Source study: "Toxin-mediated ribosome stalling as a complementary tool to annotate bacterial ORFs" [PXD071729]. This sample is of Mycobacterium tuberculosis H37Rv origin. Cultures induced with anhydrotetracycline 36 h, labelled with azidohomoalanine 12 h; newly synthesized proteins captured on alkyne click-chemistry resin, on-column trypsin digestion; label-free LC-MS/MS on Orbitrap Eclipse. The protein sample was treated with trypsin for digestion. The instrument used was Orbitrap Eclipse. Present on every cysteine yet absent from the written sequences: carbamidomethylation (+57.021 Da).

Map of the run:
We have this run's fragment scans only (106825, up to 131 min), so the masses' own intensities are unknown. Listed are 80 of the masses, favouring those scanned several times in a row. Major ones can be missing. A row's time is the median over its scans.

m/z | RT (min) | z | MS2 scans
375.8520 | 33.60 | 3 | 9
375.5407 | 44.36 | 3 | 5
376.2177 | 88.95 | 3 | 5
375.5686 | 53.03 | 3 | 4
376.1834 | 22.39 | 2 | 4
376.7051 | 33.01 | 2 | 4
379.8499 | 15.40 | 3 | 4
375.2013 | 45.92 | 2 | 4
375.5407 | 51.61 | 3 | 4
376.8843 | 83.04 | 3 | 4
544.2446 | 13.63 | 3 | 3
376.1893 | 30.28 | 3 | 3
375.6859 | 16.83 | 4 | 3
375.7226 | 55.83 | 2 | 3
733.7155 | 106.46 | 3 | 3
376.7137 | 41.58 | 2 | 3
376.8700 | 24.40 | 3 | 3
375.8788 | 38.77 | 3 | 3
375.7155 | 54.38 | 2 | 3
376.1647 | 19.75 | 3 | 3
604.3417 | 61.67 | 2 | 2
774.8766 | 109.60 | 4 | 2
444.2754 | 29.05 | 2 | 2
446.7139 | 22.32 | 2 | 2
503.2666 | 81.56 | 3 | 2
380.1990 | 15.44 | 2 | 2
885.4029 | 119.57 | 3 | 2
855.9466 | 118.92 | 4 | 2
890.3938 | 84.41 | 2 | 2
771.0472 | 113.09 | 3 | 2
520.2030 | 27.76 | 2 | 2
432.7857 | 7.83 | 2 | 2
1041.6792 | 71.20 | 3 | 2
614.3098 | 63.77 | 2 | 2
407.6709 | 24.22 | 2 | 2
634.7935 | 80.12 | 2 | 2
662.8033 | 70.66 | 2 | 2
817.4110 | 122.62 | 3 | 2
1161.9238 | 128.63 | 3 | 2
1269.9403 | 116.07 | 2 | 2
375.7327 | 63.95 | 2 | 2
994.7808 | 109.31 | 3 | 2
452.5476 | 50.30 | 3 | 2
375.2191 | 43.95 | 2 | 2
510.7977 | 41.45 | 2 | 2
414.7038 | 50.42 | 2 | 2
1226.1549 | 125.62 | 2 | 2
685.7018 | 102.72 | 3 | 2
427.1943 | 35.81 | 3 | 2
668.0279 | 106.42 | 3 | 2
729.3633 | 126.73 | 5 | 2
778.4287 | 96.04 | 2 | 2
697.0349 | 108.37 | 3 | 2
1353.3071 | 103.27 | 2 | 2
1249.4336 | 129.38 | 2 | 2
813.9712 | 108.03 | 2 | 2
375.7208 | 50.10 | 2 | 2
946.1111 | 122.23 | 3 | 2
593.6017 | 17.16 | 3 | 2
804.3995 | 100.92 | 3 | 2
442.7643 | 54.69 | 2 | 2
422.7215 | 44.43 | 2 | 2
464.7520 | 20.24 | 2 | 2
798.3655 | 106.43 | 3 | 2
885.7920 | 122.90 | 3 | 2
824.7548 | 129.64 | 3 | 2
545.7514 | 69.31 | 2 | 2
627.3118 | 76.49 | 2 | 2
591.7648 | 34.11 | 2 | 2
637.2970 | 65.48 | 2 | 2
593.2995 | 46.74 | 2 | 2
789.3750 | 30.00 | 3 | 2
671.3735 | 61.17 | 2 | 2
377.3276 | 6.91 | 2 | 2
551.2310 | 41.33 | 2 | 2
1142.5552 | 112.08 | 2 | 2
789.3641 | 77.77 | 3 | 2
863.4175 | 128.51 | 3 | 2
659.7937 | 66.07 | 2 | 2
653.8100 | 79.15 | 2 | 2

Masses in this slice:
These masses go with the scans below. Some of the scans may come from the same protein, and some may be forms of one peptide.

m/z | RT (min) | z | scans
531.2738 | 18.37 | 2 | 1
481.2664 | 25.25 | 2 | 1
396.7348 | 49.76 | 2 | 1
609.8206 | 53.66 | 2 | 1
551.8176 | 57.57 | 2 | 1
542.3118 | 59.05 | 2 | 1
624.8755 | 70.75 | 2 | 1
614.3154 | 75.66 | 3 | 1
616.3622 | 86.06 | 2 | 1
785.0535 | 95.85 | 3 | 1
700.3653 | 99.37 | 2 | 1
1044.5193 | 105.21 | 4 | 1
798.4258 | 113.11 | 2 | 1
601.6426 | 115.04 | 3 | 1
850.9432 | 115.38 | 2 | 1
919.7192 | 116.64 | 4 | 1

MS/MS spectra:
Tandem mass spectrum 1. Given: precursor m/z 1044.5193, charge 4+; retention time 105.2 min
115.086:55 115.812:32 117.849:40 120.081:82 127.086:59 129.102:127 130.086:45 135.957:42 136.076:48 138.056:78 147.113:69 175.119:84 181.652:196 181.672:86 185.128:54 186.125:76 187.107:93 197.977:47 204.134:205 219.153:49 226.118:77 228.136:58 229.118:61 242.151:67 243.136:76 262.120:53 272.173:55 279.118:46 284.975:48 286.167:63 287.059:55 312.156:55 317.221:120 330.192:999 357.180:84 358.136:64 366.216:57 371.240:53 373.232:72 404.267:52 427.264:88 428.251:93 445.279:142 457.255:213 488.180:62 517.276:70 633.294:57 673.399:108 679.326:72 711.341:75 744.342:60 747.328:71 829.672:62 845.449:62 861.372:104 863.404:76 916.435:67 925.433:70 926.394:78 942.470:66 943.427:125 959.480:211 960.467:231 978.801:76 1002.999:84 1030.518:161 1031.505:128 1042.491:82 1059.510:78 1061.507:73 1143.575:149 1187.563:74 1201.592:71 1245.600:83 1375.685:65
Assignments:
- 147.113: y1
- 204.134: y2
- 317.221: y3
- 445.279: y4
- 673.399: y6
- 845.449: y8
- 959.480: y9
- 1030.518: y10
- 1143.575: y33+++
- 243.136: b2
- 357.180: b3
- 747.328: b6
- 861.372: b7
- 1059.510: b9
- 129.102: y1-H2O
- 130.086: y1-NH3
- 186.125: y2-H2O
- 187.107: y2-NH3
- 427.264: y4-H2O
- 428.251: y4-NH3
- 942.470: y9-NH3
- 943.427: b8-NH3
- 1042.491: b9-NH3
- 312.156: PVD internal
- 358.136: ENN internal
- 120.081: immonium F
- 136.076: immonium Y
Leading candidate: LENNEFNVVDVGSLNGTYVNREPVDSAVLANGDEVQIGK
Probability: 90%
Other candidates: none in contention

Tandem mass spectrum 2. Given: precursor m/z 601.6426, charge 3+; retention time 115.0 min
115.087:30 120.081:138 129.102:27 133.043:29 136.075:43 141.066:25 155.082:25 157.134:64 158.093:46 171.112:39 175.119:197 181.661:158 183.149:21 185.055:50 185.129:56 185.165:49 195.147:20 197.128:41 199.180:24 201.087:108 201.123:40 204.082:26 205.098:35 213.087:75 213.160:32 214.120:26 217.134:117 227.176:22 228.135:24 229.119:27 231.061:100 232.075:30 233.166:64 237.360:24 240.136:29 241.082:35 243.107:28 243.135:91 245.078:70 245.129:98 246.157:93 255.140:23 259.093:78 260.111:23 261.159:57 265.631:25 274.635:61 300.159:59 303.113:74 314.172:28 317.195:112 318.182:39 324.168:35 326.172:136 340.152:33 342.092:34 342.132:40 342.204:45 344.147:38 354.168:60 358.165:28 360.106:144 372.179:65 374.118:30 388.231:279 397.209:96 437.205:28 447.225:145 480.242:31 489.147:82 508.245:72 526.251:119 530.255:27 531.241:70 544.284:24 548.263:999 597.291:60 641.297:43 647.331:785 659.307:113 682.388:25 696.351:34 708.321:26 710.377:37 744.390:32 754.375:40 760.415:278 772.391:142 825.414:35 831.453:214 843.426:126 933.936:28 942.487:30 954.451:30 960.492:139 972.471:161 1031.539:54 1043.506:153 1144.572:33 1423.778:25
Assignments:
- 175.119: y1
- 246.157: y2
- 317.195: y3
- 388.231: y4
- 548.263: y5
- 274.635: y5++
- 647.331: y6
- 324.168: y6++
- 760.415: y7
- 831.453: y8
- 960.492: y9
- 1031.539: y10
- 205.098: b2
- 318.182: b3
- 447.225: b4
- 544.284: b5
- 659.307: b6
- 772.391: b7
- 843.426: b8
- 972.471: b9
- 1043.506: b10
- 158.093: y1-NH3
- 531.241: y5-NH3
- 942.487: y9-H2O
- 641.297: b6-H2O
- 754.375: b7-H2O
- 825.414: b8-H2O
- 954.451: b9-H2O
- 744.390: a7
- 157.134: LA-CO internal
- 171.112: GI internal
- 185.129: LA internal
- 185.165: LV-CO internal
- 201.087: AE internal
- 201.123: DL-CO internal
- 204.082: CA-CO internal
- 213.087: PD internal
- 213.160: LV internal
- 214.120: AAA internal
- 229.119: DL internal
- 232.075: CA internal
- 243.135: IE internal
- 300.159: GIE internal
- 303.113: CAA internal
- 314.172: LAE internal
- 326.172: PDL internal
- 342.132: EPD internal
- 397.209: GIEP internal
- 526.251: PDLAE internal
- 597.291: PDLAEA internal
- 120.081: immonium F
- 133.043: immonium C(cam)
Leading candidate: FGIEPDLAEALVCAAAR
Probability: 99%
Other candidates: none in contention

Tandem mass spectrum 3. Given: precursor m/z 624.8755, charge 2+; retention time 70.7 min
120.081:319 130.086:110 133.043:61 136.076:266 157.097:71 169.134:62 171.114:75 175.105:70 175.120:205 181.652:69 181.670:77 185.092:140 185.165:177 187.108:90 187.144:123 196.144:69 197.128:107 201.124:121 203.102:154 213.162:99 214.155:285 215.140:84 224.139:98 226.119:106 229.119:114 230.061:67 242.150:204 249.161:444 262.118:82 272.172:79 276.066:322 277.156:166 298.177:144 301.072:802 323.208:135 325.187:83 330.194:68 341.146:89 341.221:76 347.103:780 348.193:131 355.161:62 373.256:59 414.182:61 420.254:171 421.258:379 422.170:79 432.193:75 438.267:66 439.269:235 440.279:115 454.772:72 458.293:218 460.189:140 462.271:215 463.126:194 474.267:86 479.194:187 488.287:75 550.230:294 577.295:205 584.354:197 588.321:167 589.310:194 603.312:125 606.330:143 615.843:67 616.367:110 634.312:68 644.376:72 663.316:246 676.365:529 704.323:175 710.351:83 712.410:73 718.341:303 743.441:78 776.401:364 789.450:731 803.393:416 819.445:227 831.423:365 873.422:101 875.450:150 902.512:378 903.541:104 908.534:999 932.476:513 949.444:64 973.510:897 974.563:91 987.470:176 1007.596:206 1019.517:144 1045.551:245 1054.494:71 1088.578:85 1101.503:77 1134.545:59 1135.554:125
Assignments:
- 175.120: y1
- 584.354: y5
- 712.410: y6
- 908.534: y8
- 454.772: y8++
- 1007.596: y9
- 242.150: b2
- 341.221: b3
- 438.267: b4
- 348.193: y6-NH3++
- 224.139: b2-H2O
- 323.208: b3-H2O
- 214.155: a2
- 616.367: p-NH3++
Leading candidate: QIVPVQPQLAR
Probability: 99%
Other candidates: none in contention
Further peaks fit a co-eluting peptide: TTLTLDDDVVR/2 at m/z 624.33, with b2 203.102, y3 373.256, y4 488.287, y5 603.312, y6 718.341, y7 831.423, y8 932.476, y9 1045.551

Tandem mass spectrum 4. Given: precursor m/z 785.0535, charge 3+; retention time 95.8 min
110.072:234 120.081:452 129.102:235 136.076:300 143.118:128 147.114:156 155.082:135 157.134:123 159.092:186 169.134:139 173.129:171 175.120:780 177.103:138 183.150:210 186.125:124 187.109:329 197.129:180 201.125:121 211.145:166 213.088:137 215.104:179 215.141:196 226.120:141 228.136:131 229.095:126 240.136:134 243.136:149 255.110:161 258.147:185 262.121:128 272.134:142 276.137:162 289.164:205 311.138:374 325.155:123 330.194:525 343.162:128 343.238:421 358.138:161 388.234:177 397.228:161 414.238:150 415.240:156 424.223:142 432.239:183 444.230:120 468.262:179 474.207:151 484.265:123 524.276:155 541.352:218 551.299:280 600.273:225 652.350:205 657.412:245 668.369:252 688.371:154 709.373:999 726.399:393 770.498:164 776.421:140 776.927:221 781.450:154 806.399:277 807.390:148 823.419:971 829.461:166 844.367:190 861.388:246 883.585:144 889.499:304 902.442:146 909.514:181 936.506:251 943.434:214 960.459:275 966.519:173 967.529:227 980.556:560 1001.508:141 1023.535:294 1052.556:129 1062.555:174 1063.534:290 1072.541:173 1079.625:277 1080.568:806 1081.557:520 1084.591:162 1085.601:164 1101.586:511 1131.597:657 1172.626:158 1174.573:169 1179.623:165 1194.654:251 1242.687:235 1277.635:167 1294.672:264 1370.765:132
Assignments:
- 175.120: y1
- 289.164: y2
- 388.234: y3
- 551.299: y4
- 652.350: y5
- 709.373: y6
- 823.419: y7
- 936.506: y8
- 1023.535: y9
- 1080.568: y10
- 1179.623: y11
- 1294.672: y12
- 243.136: b2
- 600.273: b5
- 861.388: b7
- 960.459: b8
- 1174.573: b10
- 272.134: y2-NH3
- 806.399: y7-NH3
- 1062.555: y10-H2O
- 1063.534: y10-NH3
- 1277.635: y12-NH3
- 688.371: y13-H2O++
- 844.367: b7-NH3
- 943.434: b8-NH3
- 215.141: a2
- 240.136: GSL-H2O internal
- 258.147: GSL internal
- 358.138: ENN internal
- 120.081: immonium F
- 136.076: immonium Y
Leading candidate: LENNEFNVVDVGSLNGTYVNR
Probability: 99%
Other candidates: none in contention

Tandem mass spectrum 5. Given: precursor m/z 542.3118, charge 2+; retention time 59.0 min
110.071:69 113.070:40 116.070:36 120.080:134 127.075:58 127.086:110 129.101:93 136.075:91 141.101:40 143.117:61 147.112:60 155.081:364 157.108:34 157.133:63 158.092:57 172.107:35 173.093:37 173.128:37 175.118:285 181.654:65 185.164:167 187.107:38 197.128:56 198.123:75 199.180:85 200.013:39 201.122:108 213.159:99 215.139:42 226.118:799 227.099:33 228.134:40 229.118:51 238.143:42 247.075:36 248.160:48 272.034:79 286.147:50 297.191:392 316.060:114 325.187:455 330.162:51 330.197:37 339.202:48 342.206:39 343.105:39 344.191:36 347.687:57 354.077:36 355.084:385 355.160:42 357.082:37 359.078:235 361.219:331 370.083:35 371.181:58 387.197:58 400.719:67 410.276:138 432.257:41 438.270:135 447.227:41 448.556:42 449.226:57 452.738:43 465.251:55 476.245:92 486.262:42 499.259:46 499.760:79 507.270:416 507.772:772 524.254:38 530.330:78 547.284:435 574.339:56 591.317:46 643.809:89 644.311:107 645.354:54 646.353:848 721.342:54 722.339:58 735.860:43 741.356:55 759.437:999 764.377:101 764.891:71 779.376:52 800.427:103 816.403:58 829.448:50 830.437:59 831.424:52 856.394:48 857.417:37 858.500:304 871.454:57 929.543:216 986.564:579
Assignments: no ion series assigned
Leading candidate: unknown

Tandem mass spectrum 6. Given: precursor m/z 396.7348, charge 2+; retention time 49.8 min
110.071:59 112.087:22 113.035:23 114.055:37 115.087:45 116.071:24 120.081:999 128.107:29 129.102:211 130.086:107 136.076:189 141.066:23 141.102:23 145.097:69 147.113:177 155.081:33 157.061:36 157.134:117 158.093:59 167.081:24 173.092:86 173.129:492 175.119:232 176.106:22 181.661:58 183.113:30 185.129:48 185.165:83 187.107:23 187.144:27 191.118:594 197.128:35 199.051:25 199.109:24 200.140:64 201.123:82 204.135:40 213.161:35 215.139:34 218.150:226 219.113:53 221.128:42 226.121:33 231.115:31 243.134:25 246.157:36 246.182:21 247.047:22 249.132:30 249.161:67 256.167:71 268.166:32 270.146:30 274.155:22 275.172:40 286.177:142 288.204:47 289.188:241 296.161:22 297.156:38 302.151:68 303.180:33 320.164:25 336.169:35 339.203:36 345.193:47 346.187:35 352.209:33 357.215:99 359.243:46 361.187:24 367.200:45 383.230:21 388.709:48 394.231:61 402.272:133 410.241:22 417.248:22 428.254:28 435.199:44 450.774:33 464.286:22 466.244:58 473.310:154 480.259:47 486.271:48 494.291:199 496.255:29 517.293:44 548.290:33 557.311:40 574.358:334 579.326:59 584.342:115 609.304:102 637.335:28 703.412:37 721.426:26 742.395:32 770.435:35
Assignments:
- 147.113: y1
- 218.150: y2
- 289.188: y3
- 402.272: y4
- 473.310: y5
- 574.358: y6
- 721.426: y7
- 219.113: b2
- 320.164: b3
- 129.102: y1-H2O
- 130.086: y1-NH3
- 200.140: y2-H2O
- 201.123: y2-NH3
- 703.412: y7-H2O
- 352.209: y7-H2O++
- 302.151: b3-H2O
- 486.271: b5-H2O
- 557.311: b6-H2O
- 191.118: a2
- 145.097: TA-CO internal
- 155.081: TA-H2O internal
- 157.134: AL-CO internal
- 173.092: TA internal
- 185.129: AL internal
- 256.167: ALA internal
- 268.166: TAL-H2O internal
- 286.177: TAL internal
- 357.215: TALA internal
- 120.081: immonium F
Leading candidate: AFTALAAK
Probability: 99%
Other candidates: none in contention

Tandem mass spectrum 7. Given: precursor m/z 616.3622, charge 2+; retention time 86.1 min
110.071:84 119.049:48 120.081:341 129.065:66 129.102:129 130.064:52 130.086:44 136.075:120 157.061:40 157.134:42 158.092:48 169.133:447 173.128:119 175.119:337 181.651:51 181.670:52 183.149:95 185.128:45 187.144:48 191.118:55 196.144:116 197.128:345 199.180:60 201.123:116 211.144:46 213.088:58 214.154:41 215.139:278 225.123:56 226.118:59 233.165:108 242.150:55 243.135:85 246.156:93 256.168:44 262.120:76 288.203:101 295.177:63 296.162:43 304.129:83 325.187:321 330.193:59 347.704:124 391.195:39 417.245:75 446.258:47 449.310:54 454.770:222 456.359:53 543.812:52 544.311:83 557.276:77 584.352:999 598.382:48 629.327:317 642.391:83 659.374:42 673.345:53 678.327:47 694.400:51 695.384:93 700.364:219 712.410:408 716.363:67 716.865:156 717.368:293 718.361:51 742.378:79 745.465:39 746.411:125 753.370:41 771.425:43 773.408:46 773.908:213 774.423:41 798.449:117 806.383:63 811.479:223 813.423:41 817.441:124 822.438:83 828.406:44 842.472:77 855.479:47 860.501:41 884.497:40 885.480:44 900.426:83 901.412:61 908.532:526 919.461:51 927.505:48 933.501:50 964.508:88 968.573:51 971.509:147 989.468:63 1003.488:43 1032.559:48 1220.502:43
Against scan 3, the neutral mass is about 17.03 Da lighter. Shared peaks include scan 3's y1, y5, y6, y8 and y8++. Shifted by that mass: that scan's b2 to 225.123.
Assignments:
- 175.119: y1
- 246.156: y2
- 584.352: y5
- 712.410: y6
- 811.479: y7
- 908.532: y8
- 454.770: y8++
- 225.123: b2
- 158.092: y1-NH3
- 695.384: y6-NH3
- 446.258: y8-NH3++
- 855.479: b8-H2O
- 197.128: a2
- 325.187: PVQ internal
Leading candidate: [Gln->pyro-Glu]-QIVPVQPQLAR
Probability: 99%
Other candidates: none in contention

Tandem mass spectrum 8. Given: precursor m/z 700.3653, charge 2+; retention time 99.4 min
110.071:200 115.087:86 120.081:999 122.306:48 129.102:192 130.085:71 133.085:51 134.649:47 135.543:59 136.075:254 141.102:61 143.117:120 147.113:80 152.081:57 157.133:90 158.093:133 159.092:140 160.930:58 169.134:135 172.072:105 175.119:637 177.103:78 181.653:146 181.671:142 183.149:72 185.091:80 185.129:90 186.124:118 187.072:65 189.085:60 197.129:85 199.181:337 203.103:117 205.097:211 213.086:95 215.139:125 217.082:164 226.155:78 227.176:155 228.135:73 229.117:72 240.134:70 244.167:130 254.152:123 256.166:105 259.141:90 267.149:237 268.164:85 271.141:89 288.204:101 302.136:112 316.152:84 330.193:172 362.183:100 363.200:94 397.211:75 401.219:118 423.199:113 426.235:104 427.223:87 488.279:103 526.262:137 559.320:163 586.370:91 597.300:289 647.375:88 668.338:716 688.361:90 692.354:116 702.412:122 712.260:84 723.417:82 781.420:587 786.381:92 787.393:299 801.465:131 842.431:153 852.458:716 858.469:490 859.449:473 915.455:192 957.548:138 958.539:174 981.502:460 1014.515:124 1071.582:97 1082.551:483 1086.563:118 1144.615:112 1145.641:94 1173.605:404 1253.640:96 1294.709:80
Assignments:
- 175.119: y1
- 363.200: y3
- 526.262: y4
- 597.300: y5
- 668.338: y6
- 781.420: y7
- 852.458: y8
- 981.502: y9
- 1082.551: y10
- 205.097: b2
- 158.093: y1-NH3
- 259.141: y2-NH3
- 401.219: b4-H2O
- 177.103: a2
- 256.166: AIA internal
- 302.136: TEA internal
- 120.081: immonium F
- 136.075: immonium Y
Leading candidate: FGLTEAIAAYSTR
Probability: 99%
Other candidates: none in contention

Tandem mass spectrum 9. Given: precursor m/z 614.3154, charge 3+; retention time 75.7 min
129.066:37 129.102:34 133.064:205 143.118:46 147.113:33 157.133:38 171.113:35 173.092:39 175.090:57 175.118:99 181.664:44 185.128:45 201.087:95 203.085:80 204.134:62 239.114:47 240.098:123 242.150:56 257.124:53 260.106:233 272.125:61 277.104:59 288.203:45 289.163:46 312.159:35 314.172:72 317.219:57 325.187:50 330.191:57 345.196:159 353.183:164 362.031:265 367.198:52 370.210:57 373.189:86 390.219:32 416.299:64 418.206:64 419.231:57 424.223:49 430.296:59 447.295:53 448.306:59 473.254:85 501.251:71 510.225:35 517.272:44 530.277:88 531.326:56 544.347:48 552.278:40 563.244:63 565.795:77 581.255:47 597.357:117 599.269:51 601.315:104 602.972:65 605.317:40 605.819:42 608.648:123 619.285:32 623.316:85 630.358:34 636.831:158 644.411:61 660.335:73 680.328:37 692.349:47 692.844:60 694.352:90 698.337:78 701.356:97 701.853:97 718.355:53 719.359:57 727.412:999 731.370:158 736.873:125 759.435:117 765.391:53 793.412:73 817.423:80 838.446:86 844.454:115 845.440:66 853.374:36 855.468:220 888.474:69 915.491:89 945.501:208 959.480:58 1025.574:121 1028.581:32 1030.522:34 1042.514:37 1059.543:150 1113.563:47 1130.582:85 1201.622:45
Compared with scan 1, this peptide measures about 2334.12 Da lighter. Recurring here: that scan's y1, y2, y3, y8, y9 and y10.
Assignments:
- 147.113: y1
- 204.134: y2
- 317.219: y3
- 544.347: y5
- 845.440: y8
- 959.480: y9
- 1030.522: y10
- 599.269: b6
- 698.337: b7
- 129.102: y1-H2O
- 510.225: b5-H2O
- 581.255: b6-H2O
- 680.328: b7-H2O
- 793.412: b8-H2O
Leading candidate: EPVDSAVLANGDEVQIGK
Probability: 90%
Other candidates: none in contention
Further peaks fit a co-eluting peptide: MAGLQPLVEGGR/2 at m/z 614.33, with y1 175.118, b2 203.085, b3 260.106, y3 289.163, b4 373.189, y4 418.206, b5 501.251, y5 517.272, y6 630.358, y7 727.412, y8 855.468, y10 1025.574

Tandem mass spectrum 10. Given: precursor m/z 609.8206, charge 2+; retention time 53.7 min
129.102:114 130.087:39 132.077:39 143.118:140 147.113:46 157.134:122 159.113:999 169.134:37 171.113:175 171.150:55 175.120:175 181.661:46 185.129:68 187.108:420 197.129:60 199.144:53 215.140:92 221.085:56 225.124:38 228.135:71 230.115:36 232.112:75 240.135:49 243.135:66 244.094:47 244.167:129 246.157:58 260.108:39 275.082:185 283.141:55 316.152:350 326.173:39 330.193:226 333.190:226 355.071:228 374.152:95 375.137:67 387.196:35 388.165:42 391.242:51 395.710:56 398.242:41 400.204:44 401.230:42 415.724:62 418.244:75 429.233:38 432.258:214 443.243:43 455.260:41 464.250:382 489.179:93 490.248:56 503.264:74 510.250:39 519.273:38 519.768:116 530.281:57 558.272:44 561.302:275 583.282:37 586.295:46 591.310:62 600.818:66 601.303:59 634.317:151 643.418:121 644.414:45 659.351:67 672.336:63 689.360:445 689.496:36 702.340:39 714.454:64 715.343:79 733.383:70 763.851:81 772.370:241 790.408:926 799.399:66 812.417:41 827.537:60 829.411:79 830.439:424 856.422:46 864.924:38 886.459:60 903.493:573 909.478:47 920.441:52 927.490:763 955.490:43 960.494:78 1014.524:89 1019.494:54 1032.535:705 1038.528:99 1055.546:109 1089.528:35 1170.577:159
Assignments:
- 175.120: y1
- 246.157: y2
- 333.190: y3
- 432.258: y4
- 561.302: y5
- 689.360: y6
- 790.408: y7
- 395.710: y7++
- 903.493: y8
- 1032.535: y9
- 187.108: b2
- 316.152: b3
- 429.233: b4
- 530.281: b5
- 886.459: b8
- 672.336: y6-NH3
- 387.196: y7-NH3++
- 443.243: y8-H2O++
- 1014.524: y9-H2O
- 159.113: a2
- 600.818: p-H2O++
- 601.303: p-NH3++
- 197.129: LT-H2O internal
- 215.140: LT internal
- 225.124: EL-H2O internal
- 230.115: TQ internal
- 243.135: EL internal
Leading candidate: SVELTQEVSAR
Probability: 99%
Other candidates: none in contention
Further peaks fit a co-eluting peptide: VAINCVDQPPVTDRDK/3 at m/z 609.64, with y1 147.113, b2 171.113, b4 398.242, y3 418.244, b5 558.272, y5 634.317, y6 733.383, b7 772.370, y7 830.439, y8 927.490, y9 1055.546, y10 1170.577

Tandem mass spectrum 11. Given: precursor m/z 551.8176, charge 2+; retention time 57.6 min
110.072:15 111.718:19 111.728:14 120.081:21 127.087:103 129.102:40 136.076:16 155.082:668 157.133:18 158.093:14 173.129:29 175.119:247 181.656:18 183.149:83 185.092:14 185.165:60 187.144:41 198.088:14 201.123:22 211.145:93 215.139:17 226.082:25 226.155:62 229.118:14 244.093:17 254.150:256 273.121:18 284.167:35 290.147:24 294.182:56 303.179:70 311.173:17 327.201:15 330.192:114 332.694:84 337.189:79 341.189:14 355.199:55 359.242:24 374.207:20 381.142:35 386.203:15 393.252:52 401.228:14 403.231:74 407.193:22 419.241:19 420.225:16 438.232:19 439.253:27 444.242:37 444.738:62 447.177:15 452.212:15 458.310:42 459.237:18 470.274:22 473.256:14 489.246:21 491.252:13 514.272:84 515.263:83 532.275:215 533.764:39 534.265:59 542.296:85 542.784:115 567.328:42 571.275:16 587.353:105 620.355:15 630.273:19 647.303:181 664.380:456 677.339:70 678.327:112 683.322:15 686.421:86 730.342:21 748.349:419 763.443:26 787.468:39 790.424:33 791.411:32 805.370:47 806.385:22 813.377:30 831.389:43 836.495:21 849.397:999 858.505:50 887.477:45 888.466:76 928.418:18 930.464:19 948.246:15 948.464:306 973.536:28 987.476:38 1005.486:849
Assignments:
- 175.119: y1
- 470.274: y4
- 567.328: y5
- 284.167: y5++
- 664.380: y6
- 332.694: y6++
- 763.443: y7
- 439.253: b4
- 158.093: y1-NH3
Leading candidate: EPLVPPPTPR
Probability: 40%
Other candidates: none in contention

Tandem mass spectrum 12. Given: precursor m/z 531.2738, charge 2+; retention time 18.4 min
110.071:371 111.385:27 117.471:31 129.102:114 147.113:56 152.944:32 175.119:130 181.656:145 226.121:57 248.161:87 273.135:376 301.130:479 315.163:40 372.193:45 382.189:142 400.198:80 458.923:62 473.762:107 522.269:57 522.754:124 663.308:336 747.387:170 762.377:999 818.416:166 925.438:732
Assignments:
- 147.113: y1
- 248.161: y2
- 747.387: y7
- 818.416: y8
- 473.762: y9++
- 315.163: b3
- 372.193: b4
- 129.102: y1-H2O
- 226.121: b2-H2O
- 522.269: p-H2O++
- 522.754: p-NH3++
- 110.071: immonium H
Leading candidate: DKAGHSAFTK
Probability: 99%
Other candidates: none in contention

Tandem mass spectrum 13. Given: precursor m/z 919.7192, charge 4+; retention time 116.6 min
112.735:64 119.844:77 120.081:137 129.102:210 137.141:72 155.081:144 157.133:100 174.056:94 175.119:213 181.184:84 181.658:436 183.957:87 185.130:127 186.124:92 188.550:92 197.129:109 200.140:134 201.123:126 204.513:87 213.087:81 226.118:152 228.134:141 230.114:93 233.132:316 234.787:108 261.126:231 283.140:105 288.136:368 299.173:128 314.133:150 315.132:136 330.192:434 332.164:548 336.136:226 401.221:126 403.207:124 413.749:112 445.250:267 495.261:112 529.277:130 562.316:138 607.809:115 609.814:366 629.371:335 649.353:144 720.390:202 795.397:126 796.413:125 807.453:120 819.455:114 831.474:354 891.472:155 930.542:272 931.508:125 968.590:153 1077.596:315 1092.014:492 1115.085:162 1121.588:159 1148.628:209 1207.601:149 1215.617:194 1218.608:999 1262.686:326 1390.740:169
Assignments: no ion series assigned
Leading candidate: unassigned
Part of the spectrum fits: MFGIQNAFVSVLAQGTR/2 at m/z 919.98, with y1 175.119, b3 336.136, y8 831.474, y9 930.542, y12 1262.686, y13 1390.740

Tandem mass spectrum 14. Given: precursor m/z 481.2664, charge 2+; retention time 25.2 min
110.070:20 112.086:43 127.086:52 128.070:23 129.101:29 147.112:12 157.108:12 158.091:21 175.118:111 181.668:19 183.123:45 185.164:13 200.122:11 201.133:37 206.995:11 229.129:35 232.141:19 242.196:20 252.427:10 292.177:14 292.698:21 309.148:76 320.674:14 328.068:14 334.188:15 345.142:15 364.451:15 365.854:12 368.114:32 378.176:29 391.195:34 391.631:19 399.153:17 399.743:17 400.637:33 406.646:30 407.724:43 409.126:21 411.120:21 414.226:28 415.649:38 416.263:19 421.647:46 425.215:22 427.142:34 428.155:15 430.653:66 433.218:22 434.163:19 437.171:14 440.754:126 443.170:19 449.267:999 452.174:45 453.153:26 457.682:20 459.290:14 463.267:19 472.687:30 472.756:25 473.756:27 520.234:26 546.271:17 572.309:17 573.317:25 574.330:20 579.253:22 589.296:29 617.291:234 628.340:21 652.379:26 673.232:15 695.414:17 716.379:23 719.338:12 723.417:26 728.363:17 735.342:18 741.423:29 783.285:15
Assignments:
- 175.118: y1
- 416.263: y4
- 546.271: b4
- 716.379: b6
- 157.108: y1-H2O
- 158.091: y1-NH3
- 229.129: y2-NH3
- 200.122: y4-NH3++
- 628.340: y6-CH4SO
- 741.423: y7-CH4SO
- 652.379: b6-CH4SO
- 723.417: b7-CH4SO
- 242.196: a2
- 449.267: p-CH4SO++
- 472.756: p-NH3++
- 112.086: immonium R-NH3
Leading candidate: RLM[Oxidation]EAVAR
Probability: 35%
Other candidates: none in contention

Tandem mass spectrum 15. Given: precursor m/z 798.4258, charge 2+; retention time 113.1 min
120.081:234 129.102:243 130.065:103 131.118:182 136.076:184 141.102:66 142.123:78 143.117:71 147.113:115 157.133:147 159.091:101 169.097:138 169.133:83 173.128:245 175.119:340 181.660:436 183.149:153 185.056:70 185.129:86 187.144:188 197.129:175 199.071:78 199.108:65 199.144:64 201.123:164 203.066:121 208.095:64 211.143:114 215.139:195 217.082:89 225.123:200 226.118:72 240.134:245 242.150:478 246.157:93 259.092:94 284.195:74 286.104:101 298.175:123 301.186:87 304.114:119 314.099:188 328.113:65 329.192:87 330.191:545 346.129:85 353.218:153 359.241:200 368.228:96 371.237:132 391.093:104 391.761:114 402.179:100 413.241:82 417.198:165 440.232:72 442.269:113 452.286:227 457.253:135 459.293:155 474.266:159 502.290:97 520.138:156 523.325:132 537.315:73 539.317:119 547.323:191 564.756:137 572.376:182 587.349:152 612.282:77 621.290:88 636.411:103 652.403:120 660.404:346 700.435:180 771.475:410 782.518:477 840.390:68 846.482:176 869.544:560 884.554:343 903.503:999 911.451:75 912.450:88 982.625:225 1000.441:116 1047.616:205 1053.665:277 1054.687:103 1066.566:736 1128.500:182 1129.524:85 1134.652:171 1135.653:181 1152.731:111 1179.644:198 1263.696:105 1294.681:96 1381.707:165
Assignments:
- 175.119: y1
- 246.157: y2
- 547.323: y5
- 660.404: y6
- 846.482: y7
- 903.503: y8
- 1066.566: y9
- 1179.644: y10
- 1294.681: y11
- 1381.707: y12
- 215.139: b2
- 417.198: b4
- 197.129: b2-H2O
- 187.144: a2
- 286.104: TSD-H2O internal
- 304.114: TSD internal
- 136.076: immonium Y
- 159.091: immonium W
Leading candidate: LTSDLYGWLTTVAR
Probability: 99%
Other candidates: none in contention
Further peaks fit a co-eluting peptide: LQCDDEKPAAIVAISPLLQLAK/3 at m/z 798.44, with y1 147.113, b2 242.150, b3 402.179, y4 459.293, y5 572.376, y7 782.518, y8 869.544, y9 982.625, y10 1053.665, b10 1128.500, y11 1152.731

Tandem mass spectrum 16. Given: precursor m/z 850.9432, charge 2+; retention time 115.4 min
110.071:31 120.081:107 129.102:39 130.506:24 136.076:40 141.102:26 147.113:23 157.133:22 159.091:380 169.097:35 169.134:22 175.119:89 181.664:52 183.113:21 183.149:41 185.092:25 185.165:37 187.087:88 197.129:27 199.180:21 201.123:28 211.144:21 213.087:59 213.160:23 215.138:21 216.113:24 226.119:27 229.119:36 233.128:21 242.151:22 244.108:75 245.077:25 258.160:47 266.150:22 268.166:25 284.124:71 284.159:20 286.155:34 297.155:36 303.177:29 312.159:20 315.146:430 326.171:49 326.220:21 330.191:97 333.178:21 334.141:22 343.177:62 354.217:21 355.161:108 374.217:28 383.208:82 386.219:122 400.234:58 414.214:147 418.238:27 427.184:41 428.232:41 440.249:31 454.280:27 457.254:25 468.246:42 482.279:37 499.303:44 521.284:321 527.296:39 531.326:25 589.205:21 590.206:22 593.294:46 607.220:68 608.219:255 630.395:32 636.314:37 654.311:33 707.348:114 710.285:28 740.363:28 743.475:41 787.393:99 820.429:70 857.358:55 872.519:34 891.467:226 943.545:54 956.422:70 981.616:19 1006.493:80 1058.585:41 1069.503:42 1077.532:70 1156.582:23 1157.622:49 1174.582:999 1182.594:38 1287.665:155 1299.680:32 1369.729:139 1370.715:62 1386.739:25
Assignments:
- 175.119: y1
- 303.177: y3
- 374.217: y4
- 521.284: y5
- 636.314: y6
- 707.348: y7
- 820.429: y8
- 891.467: y9
- 1006.493: y10
- 1077.532: y11
- 1174.582: y12
- 1287.665: y13
- 1386.739: y14
- 315.146: b3
- 414.214: b4
- 527.296: b5
- 1156.582: y12-H2O
- 386.219: a4
- 499.303: a5
- 141.102: PA-CO internal
- 169.097: PA internal
- 183.149: LP-CO internal
- 185.165: VL-CO internal
- 211.144: LP internal
- 213.160: VL internal
- 216.113: GW-CO internal
- 244.108: GW internal
- 258.160: WV-CO internal
- 284.124: PAD internal
- 286.155: WV internal
- 334.141: ADF internal
- 343.177: GWV internal
- 355.161: PADA internal
- 468.246: PADAI internal
- 120.081: immonium F
- 159.091: immonium W
Leading candidate: AGWVLPADAIADFAAGR
Probability: 99%
Other candidates: none in contention

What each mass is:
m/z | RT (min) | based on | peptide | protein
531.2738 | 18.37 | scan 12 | DKAGHSAFTK | relJ
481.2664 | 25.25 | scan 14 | RLM[Oxidation]EAVAR (only a guess) | relJ, if the peptide is right
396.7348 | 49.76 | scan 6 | AFTALAAK | Uncharacterized protein (O53298)
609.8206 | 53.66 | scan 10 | SVELTQEVSAR | Conserved protein (O50398)
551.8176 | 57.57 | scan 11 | EPLVPPPTPR (only a guess) | Conserved protein (O53287), if the peptide is right
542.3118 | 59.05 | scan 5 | no label | -
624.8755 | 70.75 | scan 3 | QIVPVQPQLAR | Conserved protein (O53287)
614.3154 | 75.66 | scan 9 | EPVDSAVLANGDEVQIGK | garA
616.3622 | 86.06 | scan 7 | [Gln->pyro-Glu]-QIVPVQPQLAR | Conserved protein (O53287)
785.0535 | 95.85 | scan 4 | LENNEFNVVDVGSLNGTYVNR | garA
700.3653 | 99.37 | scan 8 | FGLTEAIAAYSTR | Conserved protein (O50398)
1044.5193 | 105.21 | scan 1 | LENNEFNVVDVGSLNGTYVNREPVDSAVLANGDEVQIGK | garA
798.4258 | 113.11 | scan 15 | LTSDLYGWLTTVAR | Conserved protein (O50398)
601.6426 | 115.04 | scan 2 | FGIEPDLAEALVCAAAR | Conserved protein (O53287)
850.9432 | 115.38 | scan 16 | AGWVLPADAIADFAAGR | Conserved protein (O53287)
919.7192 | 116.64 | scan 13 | no label | -

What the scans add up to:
- Scans 1, 4 and 9: 3 peptides of Glycogen accumulation regulator GarA (garA, P9WJA9). These scans cover residues 103-141 of its 162 residues.
- Scans 2, 3, 7 and 16: 3 peptides of Conserved protein (Rv3040c, O53287). These scans cover residues 86-102, 205-221 and 249-259 of its 288 residues. Scan 11 may belong here too.
- Scans 8, 10 and 15: 3 peptides of Conserved protein (Rv3369, O50398). These scans cover residues 10-34 and 118-130 of its 144 residues.